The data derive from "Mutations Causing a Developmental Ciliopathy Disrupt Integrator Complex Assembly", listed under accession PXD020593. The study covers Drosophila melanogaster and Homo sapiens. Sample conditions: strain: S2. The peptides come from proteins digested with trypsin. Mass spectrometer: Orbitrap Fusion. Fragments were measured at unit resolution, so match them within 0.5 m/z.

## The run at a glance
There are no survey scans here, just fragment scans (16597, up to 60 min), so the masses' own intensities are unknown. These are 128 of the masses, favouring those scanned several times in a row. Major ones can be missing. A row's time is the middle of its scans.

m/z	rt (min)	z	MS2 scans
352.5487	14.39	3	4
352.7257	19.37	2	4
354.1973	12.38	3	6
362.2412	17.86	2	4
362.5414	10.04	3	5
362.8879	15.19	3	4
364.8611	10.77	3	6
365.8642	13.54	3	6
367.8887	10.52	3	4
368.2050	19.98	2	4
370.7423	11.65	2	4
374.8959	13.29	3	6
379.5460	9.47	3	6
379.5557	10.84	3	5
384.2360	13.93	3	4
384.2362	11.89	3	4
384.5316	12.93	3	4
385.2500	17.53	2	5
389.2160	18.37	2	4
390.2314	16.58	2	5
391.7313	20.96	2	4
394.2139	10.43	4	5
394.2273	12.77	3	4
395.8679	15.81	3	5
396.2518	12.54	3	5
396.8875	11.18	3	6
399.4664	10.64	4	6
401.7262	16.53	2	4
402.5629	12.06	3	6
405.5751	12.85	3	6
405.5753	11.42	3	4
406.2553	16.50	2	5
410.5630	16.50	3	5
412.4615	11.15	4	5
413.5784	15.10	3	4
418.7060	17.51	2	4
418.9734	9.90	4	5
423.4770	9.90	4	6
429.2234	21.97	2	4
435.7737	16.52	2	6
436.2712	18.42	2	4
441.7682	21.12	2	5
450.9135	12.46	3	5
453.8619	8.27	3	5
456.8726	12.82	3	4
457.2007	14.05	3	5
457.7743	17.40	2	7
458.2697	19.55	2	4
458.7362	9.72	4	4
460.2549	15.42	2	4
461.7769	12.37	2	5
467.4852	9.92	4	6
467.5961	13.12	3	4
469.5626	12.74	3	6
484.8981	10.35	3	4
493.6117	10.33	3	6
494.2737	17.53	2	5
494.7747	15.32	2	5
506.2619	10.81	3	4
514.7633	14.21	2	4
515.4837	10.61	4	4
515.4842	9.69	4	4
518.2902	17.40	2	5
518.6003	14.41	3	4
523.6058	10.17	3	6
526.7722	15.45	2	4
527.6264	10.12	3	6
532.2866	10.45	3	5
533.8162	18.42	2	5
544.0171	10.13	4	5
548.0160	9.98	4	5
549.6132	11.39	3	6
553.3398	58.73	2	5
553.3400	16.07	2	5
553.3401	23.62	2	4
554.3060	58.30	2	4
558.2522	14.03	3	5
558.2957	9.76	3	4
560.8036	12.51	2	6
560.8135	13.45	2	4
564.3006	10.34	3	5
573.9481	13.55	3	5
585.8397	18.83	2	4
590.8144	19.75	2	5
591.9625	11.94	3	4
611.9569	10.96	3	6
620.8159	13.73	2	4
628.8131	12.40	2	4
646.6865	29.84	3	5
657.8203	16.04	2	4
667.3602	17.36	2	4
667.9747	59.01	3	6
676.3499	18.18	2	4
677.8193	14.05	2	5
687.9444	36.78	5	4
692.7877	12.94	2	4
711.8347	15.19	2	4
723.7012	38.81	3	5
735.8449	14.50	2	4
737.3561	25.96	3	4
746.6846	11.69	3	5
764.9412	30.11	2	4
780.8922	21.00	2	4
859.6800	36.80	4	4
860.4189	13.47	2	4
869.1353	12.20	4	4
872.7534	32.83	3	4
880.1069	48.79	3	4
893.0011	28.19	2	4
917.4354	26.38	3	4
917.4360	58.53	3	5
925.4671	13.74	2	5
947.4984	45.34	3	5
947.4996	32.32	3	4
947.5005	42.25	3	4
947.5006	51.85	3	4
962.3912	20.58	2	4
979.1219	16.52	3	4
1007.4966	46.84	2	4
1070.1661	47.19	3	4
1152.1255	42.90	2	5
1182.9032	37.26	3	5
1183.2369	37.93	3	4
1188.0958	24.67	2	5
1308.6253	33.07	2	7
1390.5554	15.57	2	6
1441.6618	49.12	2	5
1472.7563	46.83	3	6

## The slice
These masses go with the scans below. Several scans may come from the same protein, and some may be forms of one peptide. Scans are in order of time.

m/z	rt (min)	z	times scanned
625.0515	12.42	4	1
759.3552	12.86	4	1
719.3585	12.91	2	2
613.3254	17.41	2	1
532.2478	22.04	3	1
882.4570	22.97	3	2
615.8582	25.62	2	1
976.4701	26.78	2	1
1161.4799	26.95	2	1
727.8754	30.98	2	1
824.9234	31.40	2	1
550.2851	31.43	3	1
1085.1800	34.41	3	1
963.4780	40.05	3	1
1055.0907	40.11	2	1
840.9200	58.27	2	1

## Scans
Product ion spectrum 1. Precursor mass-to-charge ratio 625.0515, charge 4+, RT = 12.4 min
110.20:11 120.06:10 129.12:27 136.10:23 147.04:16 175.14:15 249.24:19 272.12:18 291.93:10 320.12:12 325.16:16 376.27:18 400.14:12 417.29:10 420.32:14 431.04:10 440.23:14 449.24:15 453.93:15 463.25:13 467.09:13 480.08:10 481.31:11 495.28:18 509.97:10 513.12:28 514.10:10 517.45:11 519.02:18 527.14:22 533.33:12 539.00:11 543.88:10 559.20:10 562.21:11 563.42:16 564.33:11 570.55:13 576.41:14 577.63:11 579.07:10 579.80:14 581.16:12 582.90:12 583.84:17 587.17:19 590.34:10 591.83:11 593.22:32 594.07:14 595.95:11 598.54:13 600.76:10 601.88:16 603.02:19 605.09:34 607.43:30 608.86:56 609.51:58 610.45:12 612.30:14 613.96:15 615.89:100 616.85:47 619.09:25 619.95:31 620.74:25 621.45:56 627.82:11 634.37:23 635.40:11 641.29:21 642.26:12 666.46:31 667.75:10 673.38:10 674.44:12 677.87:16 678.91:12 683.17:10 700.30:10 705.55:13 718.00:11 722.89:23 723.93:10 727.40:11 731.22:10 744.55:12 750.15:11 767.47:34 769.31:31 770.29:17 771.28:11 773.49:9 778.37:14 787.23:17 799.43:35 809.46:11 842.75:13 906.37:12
Interpretation: [-17.0265]-QAHM[+15.9949]M[+15.9949]SSHQLTPVQHQQLQPR
Conf.: 99%
From: RE57643p (CG3361, Q494L8)
Peak assignments: 615.89 y10++; 769.31 y6; 666.46 y11++; 513.12 y4; 634.37 b11++; 722.89 y12++; 641.29 y5; 272.12 y2; 770.29 y6 iso1; 583.84 b10++; 175.14 y1; 463.25 b8++; 467.09 b4; 400.14 y3; 320.12 b3; 906.37 y7; 683.17 b6-H2O or b12++; 514.10 y4 iso1

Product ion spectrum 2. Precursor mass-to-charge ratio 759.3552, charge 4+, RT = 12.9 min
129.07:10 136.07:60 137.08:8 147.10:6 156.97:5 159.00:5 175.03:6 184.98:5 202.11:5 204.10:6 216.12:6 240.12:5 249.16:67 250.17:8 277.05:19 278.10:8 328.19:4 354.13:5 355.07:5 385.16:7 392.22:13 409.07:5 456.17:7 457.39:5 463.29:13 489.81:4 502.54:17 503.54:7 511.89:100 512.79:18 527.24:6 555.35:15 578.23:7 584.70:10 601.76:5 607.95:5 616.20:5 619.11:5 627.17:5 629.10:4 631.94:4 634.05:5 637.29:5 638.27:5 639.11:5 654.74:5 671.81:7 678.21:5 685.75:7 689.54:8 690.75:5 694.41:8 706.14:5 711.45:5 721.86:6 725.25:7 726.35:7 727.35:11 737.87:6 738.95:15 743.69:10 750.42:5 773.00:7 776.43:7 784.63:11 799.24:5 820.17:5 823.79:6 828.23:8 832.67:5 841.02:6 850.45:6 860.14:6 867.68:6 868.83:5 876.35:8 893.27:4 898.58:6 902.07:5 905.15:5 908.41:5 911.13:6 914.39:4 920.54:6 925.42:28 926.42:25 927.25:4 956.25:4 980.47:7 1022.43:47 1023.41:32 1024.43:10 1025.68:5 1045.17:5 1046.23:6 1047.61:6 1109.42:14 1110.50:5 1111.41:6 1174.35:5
Interpretation: YLDSSTSSGSHGAAGATNSSSSPPTTVAAHTK
Conf.: 99%
From: RE57643p (CG3361, Q494L8)
Peak assignments: 511.89 y10++; 249.16 a2; 136.07 immonium Y; 1022.43 y10; 1023.41 y10 iso1; 925.42 y9; 277.05 b2; 555.35 y11++; 1109.42 y11; 463.29 y9++; 392.22 b3; 727.35 y7; 129.07 y1-H2O; 689.54 b15++; 725.25 b16++; 385.16 y3; 456.17 y4; 527.24 y5; 147.10 y1; 1110.50 y11 iso1; 908.41 y9-NH3

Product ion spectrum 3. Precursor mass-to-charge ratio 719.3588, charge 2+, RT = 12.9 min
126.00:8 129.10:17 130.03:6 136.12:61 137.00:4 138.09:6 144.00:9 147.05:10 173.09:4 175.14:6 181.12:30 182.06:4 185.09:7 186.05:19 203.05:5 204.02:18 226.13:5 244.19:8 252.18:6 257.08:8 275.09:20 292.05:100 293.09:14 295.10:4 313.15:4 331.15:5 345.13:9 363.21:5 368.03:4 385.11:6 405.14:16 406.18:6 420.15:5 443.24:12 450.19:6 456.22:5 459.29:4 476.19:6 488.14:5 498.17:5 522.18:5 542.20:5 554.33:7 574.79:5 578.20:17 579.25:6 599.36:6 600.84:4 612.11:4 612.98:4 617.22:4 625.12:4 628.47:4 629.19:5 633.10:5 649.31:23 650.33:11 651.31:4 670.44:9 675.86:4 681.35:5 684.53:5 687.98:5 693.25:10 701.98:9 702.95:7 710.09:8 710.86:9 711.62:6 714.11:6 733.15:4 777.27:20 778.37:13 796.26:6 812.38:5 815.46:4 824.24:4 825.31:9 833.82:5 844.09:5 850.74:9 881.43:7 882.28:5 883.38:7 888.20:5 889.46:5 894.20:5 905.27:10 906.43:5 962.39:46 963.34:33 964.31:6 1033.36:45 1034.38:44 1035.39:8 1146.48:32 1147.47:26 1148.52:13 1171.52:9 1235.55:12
Interpretation: YQIAGQQAGASTSR
Conf.: 99%
From: RE57643p (CG3361, Q494L8)
Peak assignments: 292.05 b2; 962.39 y10; 1033.36 y11; 963.34 y10 iso1; 1146.48 y12; 1147.47 y12 iso1; 649.31 y7; 777.27 y8; 275.09 b2-NH3; 578.20 y6; 405.14 b3; 778.37 y8 iso1; 1235.55 a13; 650.33 y7 iso1; 905.27 y9; 345.13 y3-H2O; 710.09 parent-H2O++; 450.19 y4; 476.19 b4; 579.25 y6 iso1; 175.14 y1; 406.18 b3 iso1; 363.21 y3; 906.43 y9 iso1

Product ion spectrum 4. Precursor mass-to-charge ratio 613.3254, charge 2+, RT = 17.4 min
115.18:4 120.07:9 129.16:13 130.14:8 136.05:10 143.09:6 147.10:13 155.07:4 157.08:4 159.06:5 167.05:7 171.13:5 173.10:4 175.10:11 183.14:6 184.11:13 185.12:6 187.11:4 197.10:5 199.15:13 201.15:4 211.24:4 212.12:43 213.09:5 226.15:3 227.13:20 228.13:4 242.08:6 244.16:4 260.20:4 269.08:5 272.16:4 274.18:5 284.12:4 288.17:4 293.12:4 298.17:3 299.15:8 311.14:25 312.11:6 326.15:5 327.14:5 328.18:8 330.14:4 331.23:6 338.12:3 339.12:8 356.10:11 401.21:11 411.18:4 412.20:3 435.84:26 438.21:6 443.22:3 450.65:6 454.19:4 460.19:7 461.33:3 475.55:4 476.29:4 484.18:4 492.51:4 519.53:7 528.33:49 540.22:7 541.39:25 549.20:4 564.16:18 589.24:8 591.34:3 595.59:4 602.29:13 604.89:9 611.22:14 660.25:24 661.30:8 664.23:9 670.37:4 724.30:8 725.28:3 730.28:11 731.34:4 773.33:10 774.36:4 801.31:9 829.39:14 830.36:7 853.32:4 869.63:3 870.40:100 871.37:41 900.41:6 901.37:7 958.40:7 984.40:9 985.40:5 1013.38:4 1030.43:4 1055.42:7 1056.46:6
Interpretation: SGPNPIAEEAIK
Conf.: 99%
From: RNA-binding protein 42 (Dmel\CG2931, Q9VND7)
Peak assignments: 870.40 y8; 871.37 y8 iso1; 435.84 y8++; 541.39 y10++; 660.25 y6; 147.10 y1; 356.10 b4; 773.33 y7; 984.40 y9; 661.30 y6 iso1; 589.24 y5; 339.12 b4-NH3; 460.19 y4; 331.23 y3; 985.40 y9 iso1; 260.20 y2; 549.20 b6-NH3; 774.36 y7 iso1; 338.12 b4-H2O

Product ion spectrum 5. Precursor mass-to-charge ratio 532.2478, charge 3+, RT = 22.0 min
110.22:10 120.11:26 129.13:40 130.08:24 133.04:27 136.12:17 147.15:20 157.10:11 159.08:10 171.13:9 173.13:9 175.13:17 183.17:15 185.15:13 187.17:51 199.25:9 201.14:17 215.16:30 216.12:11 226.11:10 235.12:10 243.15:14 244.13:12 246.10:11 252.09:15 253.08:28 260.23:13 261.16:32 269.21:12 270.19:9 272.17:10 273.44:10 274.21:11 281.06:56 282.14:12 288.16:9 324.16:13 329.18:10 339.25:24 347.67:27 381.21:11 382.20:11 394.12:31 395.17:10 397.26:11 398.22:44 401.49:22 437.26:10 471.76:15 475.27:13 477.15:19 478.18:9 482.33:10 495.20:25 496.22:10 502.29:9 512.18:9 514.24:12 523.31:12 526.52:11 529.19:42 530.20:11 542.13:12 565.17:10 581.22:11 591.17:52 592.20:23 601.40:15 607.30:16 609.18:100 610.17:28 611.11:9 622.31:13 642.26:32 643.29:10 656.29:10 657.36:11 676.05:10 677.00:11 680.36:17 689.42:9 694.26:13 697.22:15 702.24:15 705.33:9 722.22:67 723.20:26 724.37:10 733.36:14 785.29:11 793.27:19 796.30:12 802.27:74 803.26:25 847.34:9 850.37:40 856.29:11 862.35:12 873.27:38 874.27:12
Interpretation: C[+39.9949]HLTNIAC[+57.0215]LMHNK
Conf.: 75%
Competing matches: anything else (25%)
From: Cathepsin D (cathD, Q7K485), if the peptide is right
Peak assignments: 609.18 b5; 802.27 y6; 722.22 b6; 281.06 b2; 591.17 b5-H2O; 398.22 y3; 529.19 y4; 129.13 y1-H2O; 873.27 y7; 261.16 y2; 642.26 y5; 394.12 b3; 610.17 b5 iso1; 723.20 b6 iso1; 495.20 b4; 803.26 y6 iso1; 147.15 y1; 477.15 b8++ or b4-H2O; 793.27 b7; 601.40 y10++; 874.27 y7 iso1; 530.20 y4 iso1; 397.26 b7++; 496.22 b4 iso1; 395.17 b3 iso1; 437.26 y7++; 643.29 y5 iso1; 512.18 y4-NH3

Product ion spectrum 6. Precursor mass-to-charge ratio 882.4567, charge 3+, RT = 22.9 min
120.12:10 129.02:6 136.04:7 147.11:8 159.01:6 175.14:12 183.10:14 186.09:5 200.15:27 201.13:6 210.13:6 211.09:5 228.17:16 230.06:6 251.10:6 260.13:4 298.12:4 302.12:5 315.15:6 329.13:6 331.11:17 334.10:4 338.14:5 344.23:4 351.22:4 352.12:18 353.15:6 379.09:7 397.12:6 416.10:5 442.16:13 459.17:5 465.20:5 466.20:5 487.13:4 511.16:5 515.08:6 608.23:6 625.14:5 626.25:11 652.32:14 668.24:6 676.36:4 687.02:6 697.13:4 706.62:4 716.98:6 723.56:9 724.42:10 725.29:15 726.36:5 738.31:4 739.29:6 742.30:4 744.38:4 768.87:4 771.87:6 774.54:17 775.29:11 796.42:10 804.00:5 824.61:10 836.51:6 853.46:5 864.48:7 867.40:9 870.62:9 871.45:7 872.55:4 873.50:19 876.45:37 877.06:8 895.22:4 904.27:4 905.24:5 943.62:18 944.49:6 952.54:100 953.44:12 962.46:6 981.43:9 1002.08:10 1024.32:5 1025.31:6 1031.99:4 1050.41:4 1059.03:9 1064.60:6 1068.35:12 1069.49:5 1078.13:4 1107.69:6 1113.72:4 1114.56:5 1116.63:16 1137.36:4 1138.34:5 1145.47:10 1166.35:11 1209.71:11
Interpretation: QVSVDNVPTVSSHNLSNAGSPLPVAR
Conf.: 99%
From: Patronin (Patronin, A1ZAU8)
Peak assignments: 952.54 y19++; 876.45 parent-H2O+++; 200.15 a2; 943.62 y19-H2O++; 228.17 b2; 1116.63 y22++; 725.29 b7-NH3; 652.32 y6; 442.16 y4; 1068.35 y11; 175.14 y1; 1166.35 y23++; 1209.71 y24++; 626.25 b6-NH3; 796.42 y8; 1002.08 y20++; 867.40 y9; 1059.03 y21++; 981.43 y10; 315.15 b3; 739.29 y7; 716.98 y14++; 853.46 y17++; 726.36 b7-NH3 iso1; 804.00 y16++; 1069.49 y11 iso1; 298.12 b3-NH3; 742.30 b7

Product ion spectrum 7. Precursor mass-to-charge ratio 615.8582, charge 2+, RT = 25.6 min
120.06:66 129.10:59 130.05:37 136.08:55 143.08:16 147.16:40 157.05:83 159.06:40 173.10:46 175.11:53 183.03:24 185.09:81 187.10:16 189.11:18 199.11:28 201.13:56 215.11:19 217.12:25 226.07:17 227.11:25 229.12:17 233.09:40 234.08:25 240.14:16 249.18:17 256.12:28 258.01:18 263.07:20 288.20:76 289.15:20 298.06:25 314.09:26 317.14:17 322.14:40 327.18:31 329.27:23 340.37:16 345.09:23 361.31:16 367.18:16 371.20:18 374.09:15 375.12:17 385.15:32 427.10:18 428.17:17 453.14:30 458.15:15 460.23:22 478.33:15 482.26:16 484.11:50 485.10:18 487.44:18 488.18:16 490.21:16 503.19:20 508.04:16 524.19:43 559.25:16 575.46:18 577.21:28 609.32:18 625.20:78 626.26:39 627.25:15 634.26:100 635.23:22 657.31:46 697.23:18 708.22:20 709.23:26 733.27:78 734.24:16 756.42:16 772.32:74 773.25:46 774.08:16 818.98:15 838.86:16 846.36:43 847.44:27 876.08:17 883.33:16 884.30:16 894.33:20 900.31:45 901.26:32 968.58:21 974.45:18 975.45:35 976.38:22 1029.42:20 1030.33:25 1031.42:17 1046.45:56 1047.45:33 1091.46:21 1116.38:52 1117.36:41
Interpretation: ALAELVGPYGIK
Conf.: 99%
From: Membrane-associated protein Hem (Hem, P55162)
Peak assignments: 634.26 y6; 157.05 a2; 185.09 b2; 733.27 y7; 1046.45 y10; 136.08 immonium Y; 846.36 y8; 147.16 y1; 975.45 y9; 1047.45 y10 iso1; 385.15 b4; 577.21 y5; 256.12 b3; 847.44 y8 iso1; 635.23 y6 iso1; 976.38 y9 iso1; 1029.42 y10-NH3; 317.14 y3; 734.24 y7 iso1; 559.25 y5-H2O; 488.18 y9++; 367.18 b4-H2O or y7++

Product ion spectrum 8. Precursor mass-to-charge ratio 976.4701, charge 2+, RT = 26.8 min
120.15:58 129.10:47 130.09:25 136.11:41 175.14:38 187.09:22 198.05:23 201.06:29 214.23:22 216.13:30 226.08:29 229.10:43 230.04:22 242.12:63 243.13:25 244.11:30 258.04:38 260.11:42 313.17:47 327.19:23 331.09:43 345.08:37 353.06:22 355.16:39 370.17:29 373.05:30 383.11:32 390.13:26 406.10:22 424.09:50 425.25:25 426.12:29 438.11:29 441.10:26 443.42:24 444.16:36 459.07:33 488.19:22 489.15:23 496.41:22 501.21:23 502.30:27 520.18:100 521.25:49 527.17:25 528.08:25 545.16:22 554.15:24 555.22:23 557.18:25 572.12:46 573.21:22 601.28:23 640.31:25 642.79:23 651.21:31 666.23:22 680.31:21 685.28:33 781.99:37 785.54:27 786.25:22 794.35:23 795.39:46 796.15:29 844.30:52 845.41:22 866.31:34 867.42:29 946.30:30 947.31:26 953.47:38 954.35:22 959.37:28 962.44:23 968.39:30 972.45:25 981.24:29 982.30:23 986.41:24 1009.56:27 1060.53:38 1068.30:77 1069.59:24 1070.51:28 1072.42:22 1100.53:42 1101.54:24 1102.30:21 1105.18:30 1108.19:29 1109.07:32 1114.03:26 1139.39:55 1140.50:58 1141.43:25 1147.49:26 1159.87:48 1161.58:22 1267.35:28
Interpretation: IGAMQALQASDSQMPFTR
Conf.: 99%
From: Over compensating males, isoform A (ocm, Q9W198)
Peak assignments: 520.18 y4; 1068.30 y9; 242.12 b3; 120.15 immonium F; 1139.39 y10; 572.12 b6; 795.39 b8-H2O; 355.16 b4-H2O; 175.14 y1; 866.31 y7; 685.28 b7; 651.21 y5; 373.05 b4; 981.24 y8; 1267.35 y11; 554.15 b6-H2O; 501.21 b5; 982.30 y8 iso1; 573.21 b6 iso1; 214.23 a3; 406.10 y3-NH3

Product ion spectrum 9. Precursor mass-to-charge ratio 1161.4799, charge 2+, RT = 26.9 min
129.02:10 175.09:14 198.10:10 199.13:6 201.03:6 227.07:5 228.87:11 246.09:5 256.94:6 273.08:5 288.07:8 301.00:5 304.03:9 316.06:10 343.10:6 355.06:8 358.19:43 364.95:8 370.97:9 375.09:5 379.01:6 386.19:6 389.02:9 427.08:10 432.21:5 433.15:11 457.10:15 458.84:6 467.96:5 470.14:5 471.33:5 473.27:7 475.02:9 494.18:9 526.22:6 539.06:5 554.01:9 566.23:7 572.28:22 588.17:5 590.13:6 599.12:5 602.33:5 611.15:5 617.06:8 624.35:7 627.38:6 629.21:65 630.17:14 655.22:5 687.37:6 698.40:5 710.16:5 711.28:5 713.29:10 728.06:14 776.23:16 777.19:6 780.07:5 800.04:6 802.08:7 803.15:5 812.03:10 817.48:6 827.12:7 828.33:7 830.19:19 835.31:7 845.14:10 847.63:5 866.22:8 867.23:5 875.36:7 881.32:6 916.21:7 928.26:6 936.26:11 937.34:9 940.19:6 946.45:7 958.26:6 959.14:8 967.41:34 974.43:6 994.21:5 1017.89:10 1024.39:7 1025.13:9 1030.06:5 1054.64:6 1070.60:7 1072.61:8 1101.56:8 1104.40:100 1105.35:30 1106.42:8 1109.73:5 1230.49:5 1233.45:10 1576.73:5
Interpretation: DGDTPMEVDEEPAC[+57.0215]FPVEER
Conf.: 99%
From: LP07727p (Dmel\CG2063, Q7K0K1)
Peak assignments: 1104.40 y9; 629.21 y5; 967.41 y16++; 1105.35 y9 iso1; 776.23 y6; 175.09 y1; 630.17 y5 iso1; 728.06 b7-H2O; 433.15 y3; 936.26 y7; 845.14 b8; 1233.45 y10; 1017.89 y17++; 304.03 y2; 389.02 b4; 370.97 b4-H2O; 288.07 b3; 617.06 b6; 827.12 b8-H2O; 777.19 y6 iso1; 599.12 b6-H2O; 1576.73 y13; 611.15 y5-H2O; 467.96 b5-H2O

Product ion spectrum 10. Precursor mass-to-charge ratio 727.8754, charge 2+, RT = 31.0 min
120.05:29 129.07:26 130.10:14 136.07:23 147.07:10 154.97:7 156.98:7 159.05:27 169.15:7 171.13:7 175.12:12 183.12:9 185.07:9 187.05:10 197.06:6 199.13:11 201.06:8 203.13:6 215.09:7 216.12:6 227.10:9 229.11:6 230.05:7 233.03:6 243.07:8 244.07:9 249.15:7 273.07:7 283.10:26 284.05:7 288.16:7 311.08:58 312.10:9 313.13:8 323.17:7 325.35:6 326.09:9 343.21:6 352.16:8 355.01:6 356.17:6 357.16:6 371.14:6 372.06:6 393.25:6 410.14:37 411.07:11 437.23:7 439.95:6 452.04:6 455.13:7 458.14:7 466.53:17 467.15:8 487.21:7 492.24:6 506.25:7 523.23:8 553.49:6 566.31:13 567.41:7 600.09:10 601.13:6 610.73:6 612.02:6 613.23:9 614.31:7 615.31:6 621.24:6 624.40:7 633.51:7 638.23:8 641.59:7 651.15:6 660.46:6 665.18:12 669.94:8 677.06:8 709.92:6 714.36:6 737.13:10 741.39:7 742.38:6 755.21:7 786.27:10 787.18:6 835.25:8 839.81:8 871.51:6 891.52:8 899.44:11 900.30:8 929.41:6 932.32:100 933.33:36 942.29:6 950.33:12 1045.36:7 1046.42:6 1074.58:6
Interpretation: FYVIPGIGNFGDR
Conf.: 99%
From: Uridine kinase (l(2)k01209, Q8MQK4)
Peak assignments: 932.32 y9; 311.08 b2; 410.14 b3; 933.33 y9 iso1; 283.10 a2; 136.07 immonium Y; 665.18 y6; 175.12 y1; 411.07 b3 iso1; 835.25 y8; 523.23 b4; 273.07 y2-NH3

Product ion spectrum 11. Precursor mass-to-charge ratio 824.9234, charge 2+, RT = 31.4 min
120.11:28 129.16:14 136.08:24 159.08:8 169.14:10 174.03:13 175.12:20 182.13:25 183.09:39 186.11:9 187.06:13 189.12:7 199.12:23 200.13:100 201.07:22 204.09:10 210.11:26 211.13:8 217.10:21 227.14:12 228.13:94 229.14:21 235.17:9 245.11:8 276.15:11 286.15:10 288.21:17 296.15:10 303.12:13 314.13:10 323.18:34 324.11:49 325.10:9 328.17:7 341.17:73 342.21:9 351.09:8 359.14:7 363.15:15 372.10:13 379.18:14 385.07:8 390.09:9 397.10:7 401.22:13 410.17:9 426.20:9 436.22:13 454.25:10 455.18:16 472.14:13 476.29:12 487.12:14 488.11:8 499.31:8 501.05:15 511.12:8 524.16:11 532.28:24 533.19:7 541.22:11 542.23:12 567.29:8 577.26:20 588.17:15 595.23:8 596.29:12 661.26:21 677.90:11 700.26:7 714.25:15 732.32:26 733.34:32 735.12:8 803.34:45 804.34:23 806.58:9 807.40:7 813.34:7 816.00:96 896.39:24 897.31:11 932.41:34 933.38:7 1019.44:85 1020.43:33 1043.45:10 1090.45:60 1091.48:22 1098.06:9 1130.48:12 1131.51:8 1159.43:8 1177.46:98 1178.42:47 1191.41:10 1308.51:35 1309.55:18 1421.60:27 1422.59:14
Interpretation: QVLMSASEAAEMILR
Conf.: 99%
From: T-complex protein 1 subunit beta (CCT2, Q9W392)
Peak assignments: 200.13 a2; 1177.46 y11; 816.00 parent-H2O++; 228.13 b2; 1019.44 y9; 341.17 b3; 1090.45 y10; 324.11 b3-NH3; 1178.42 y11 iso1; 803.34 y7; 1308.51 y12; 323.18 b3-H2O; 932.41 y8; 1020.43 y9 iso1; 1421.60 y13; 732.32 y6; 210.11 b2-H2O; 532.28 y4; 804.34 y7 iso1; 1091.48 y10 iso1; 661.26 y5; 175.12 y1; 1309.55 y12 iso1; 288.21 y2; 455.18 b4-NH3; 1422.59 y13 iso1; 472.14 b4; 401.22 y3; 542.23 b5-NH3; 541.22 b5-H2O; 454.25 b4-H2O; 1159.43 y11-H2O; 533.19 y4 iso1; 933.38 y8 iso1; 700.26 b7-NH3

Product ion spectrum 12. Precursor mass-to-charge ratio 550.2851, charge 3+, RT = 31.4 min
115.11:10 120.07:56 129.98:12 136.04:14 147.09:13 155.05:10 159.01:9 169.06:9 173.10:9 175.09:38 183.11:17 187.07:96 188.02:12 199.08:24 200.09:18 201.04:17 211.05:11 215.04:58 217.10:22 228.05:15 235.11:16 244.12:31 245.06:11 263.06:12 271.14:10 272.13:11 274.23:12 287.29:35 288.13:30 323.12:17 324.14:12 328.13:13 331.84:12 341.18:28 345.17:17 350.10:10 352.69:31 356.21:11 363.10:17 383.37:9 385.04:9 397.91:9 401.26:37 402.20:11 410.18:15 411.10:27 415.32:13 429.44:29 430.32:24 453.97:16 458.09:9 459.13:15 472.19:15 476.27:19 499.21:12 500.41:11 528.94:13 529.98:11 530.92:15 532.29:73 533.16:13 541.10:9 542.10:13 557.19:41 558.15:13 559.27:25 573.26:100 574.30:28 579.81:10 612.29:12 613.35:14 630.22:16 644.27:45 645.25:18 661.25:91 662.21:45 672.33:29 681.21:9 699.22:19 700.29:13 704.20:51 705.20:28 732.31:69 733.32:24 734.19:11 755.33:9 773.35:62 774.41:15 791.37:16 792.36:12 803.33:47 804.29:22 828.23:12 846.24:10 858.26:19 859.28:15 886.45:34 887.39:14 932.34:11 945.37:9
Same neutral mass as scan 11, at another charge and at about the same time. Recurring here: scan 11's y1, y2, y3, y4, y5, y6, y7 and y8.
Interpretation: QVLMSASEAAEMILR
Conf.: 99%
From: T-complex protein 1 subunit beta (CCT2, Q9W392)
Peak assignments: 661.25 y5; 532.29 y4; 732.31 y6; 803.33 y7; 662.21 y5 iso1; 175.09 y1; 401.26 y3; 288.13 y2; 341.18 b3; 559.27 b5; 733.32 y6 iso1; 804.29 y7 iso1; 323.12 b3-H2O; 630.22 b6; 228.05 b2; 459.13 b9++; 472.19 b4; 533.16 y4 iso1; 612.29 b6-H2O; 211.05 b2-NH3; 932.34 y8; 271.14 y2-NH3

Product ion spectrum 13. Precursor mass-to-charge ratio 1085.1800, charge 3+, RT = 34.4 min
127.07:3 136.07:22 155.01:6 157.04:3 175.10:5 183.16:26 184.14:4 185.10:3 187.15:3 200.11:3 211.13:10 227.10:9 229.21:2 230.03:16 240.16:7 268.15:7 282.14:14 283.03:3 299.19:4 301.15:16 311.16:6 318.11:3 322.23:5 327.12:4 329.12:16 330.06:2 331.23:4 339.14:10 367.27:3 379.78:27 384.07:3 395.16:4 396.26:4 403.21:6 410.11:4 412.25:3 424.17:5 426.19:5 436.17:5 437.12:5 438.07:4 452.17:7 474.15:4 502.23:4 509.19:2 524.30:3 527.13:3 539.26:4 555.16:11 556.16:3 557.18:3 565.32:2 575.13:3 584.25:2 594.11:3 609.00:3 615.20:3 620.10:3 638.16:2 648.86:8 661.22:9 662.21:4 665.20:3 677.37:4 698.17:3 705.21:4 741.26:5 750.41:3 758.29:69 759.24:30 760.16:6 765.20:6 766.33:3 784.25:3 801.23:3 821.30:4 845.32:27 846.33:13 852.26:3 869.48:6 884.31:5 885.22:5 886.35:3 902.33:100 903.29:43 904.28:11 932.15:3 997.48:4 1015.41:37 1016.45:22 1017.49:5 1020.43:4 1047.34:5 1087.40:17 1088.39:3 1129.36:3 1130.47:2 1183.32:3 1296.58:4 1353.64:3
Interpretation: GGDVPEPLSNYMDAQYYGPIAIGSPPQNFR
Conf.: 99%
From: Cathepsin D (cathD, Q7K485)
Peak assignments: 902.33 y8; 758.29 y6; 903.29 y8 iso1; 1015.41 y9; 759.24 y6 iso1; 845.32 y7; 379.78 y6++; 136.07 immonium Y; 1016.45 y9 iso1; 329.12 b4; 301.15 a4; 230.03 b3; 846.33 y7 iso1; 555.16 b6; 661.22 y5; 648.86 y12++; 765.20 b8; 741.26 y6-NH3; 426.19 b5; 436.17 y3; 884.31 y8-H2O; 175.10 y1; 1296.58 y12; 662.21 y5 iso1; 157.04 y1-H2O; 1353.64 y13; 766.33 b8 iso1; 556.16 b6 iso1; 852.26 b9; 1129.36 b11

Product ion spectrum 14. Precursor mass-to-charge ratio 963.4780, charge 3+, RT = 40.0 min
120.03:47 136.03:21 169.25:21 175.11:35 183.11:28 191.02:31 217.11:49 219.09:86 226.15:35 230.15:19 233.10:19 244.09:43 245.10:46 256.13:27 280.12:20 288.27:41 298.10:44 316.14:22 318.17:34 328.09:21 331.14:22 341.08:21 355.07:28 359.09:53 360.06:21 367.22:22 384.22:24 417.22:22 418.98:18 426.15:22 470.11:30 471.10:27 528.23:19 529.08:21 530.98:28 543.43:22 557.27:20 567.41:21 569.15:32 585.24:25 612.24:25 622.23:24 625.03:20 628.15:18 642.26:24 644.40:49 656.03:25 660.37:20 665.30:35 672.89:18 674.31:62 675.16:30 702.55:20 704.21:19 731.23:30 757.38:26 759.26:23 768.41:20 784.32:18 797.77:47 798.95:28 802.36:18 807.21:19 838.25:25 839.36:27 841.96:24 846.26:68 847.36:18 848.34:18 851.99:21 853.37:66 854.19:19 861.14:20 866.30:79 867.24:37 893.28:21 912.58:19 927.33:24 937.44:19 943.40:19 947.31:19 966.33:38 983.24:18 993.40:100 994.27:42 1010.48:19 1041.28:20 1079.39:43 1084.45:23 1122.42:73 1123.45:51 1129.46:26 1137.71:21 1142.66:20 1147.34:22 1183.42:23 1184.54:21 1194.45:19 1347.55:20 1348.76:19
Interpretation: AFVPISPEGWVPFNPQEFSDLNELR
Conf.: 99%
From: Membrane-associated protein Hem (Hem, P55162)
Peak assignments: 993.40 y8; 219.09 b2; 1122.42 y9; 846.26 y7; 853.37 y14++; 674.31 y11++; 1123.45 y9 iso1; 644.40 y5; 120.03 immonium F; 994.27 y8 iso1; 288.27 y2; 175.11 y1; 318.17 b3; 191.02 a2; 731.23 y12++; 1084.45 b10; 1183.42 b11; 759.26 y6; 417.22 y3; 1184.54 b11 iso1; 1137.71 y19++; 1347.55 y11; 528.23 b5; 847.36 y7 iso1

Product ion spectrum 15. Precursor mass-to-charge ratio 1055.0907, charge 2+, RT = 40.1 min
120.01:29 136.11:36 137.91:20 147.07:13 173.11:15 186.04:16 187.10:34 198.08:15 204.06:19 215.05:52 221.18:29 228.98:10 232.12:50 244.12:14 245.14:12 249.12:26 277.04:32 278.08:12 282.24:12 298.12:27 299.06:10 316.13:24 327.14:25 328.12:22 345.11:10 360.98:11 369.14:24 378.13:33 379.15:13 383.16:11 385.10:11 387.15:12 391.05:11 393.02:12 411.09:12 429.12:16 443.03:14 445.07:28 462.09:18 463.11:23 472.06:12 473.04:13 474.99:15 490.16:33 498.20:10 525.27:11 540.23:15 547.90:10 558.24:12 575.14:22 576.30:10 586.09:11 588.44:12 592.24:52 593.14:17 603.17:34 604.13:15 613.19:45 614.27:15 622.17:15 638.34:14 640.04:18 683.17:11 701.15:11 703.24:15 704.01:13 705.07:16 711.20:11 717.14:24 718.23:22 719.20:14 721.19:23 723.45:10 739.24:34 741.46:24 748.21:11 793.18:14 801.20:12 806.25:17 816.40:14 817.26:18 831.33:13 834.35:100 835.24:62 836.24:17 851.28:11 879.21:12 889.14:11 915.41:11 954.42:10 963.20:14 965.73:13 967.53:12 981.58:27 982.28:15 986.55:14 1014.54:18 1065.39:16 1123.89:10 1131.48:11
Interpretation: no peptide assigned

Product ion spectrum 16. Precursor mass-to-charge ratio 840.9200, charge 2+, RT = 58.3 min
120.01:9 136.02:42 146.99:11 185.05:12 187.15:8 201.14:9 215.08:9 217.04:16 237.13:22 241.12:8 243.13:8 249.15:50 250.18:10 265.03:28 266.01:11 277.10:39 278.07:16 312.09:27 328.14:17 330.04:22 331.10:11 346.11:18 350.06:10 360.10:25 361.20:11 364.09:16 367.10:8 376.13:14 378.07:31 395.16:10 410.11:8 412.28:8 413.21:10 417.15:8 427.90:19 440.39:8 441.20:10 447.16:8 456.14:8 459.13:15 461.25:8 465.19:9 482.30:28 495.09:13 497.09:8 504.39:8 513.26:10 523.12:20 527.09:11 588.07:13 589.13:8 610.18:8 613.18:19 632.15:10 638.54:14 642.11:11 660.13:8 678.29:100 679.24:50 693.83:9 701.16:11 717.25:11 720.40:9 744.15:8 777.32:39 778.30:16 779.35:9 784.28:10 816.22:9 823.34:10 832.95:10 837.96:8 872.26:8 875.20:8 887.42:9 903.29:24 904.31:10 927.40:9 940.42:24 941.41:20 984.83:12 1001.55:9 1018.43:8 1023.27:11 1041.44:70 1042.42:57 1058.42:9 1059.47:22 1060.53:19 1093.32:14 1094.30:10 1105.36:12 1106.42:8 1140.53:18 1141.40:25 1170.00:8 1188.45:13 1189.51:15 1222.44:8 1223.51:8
Interpretation: no peptide assigned

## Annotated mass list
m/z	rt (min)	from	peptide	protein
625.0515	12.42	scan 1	[-17.0265]-QAHM[+15.9949]M[+15.9949]SSHQLTPVQHQQLQPR	RE57643p (Q494L8)
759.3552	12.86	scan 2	YLDSSTSSGSHGAAGATNSSSSPPTTVAAHTK	RE57643p (Q494L8)
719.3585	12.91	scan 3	YQIAGQQAGASTSR	RE57643p (Q494L8)
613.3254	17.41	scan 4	SGPNPIAEEAIK	RNA-binding protein 42 (Q9VND7)
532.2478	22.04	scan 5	C[+39.9949]HLTNIAC[+57.0215]LMHNK (uncertain)	cathD, if the peptide is right
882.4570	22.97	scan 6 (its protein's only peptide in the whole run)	QVSVDNVPTVSSHNLSNAGSPLPVAR	Patronin (rests on one peptide)
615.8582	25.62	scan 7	ALAELVGPYGIK	Hem
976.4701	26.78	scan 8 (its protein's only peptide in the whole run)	IGAMQALQASDSQMPFTR	ocm (rests on one peptide)
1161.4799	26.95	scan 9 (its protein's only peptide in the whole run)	DGDTPMEVDEEPAC[+57.0215]FPVEER	LP07727p (Q7K0K1) (rests on one peptide)
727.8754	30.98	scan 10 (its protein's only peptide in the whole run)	FYVIPGIGNFGDR	Uridine kinase (Q8MQK4) (rests on one peptide)
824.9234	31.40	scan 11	QVLMSASEAAEMILR	CCT2
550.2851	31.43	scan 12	QVLMSASEAAEMILR	CCT2
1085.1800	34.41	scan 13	GGDVPEPLSNYMDAQYYGPIAIGSPPQNFR	cathD
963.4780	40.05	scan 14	AFVPISPEGWVPFNPQEFSDLNELR	Hem
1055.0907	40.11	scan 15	unassigned	-
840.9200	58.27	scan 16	unassigned	-

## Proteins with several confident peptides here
- Scans 1, 2 and 3: 3 peptides of RE57643p (CG3361, Q494L8). These scans cover residues 6-37 and 505-539 of its 775 residues.
- Scans 7 and 14: 2 peptides of Membrane-associated protein Hem (Hem, P55162). These scans cover residues 813-849 of its 1126 residues.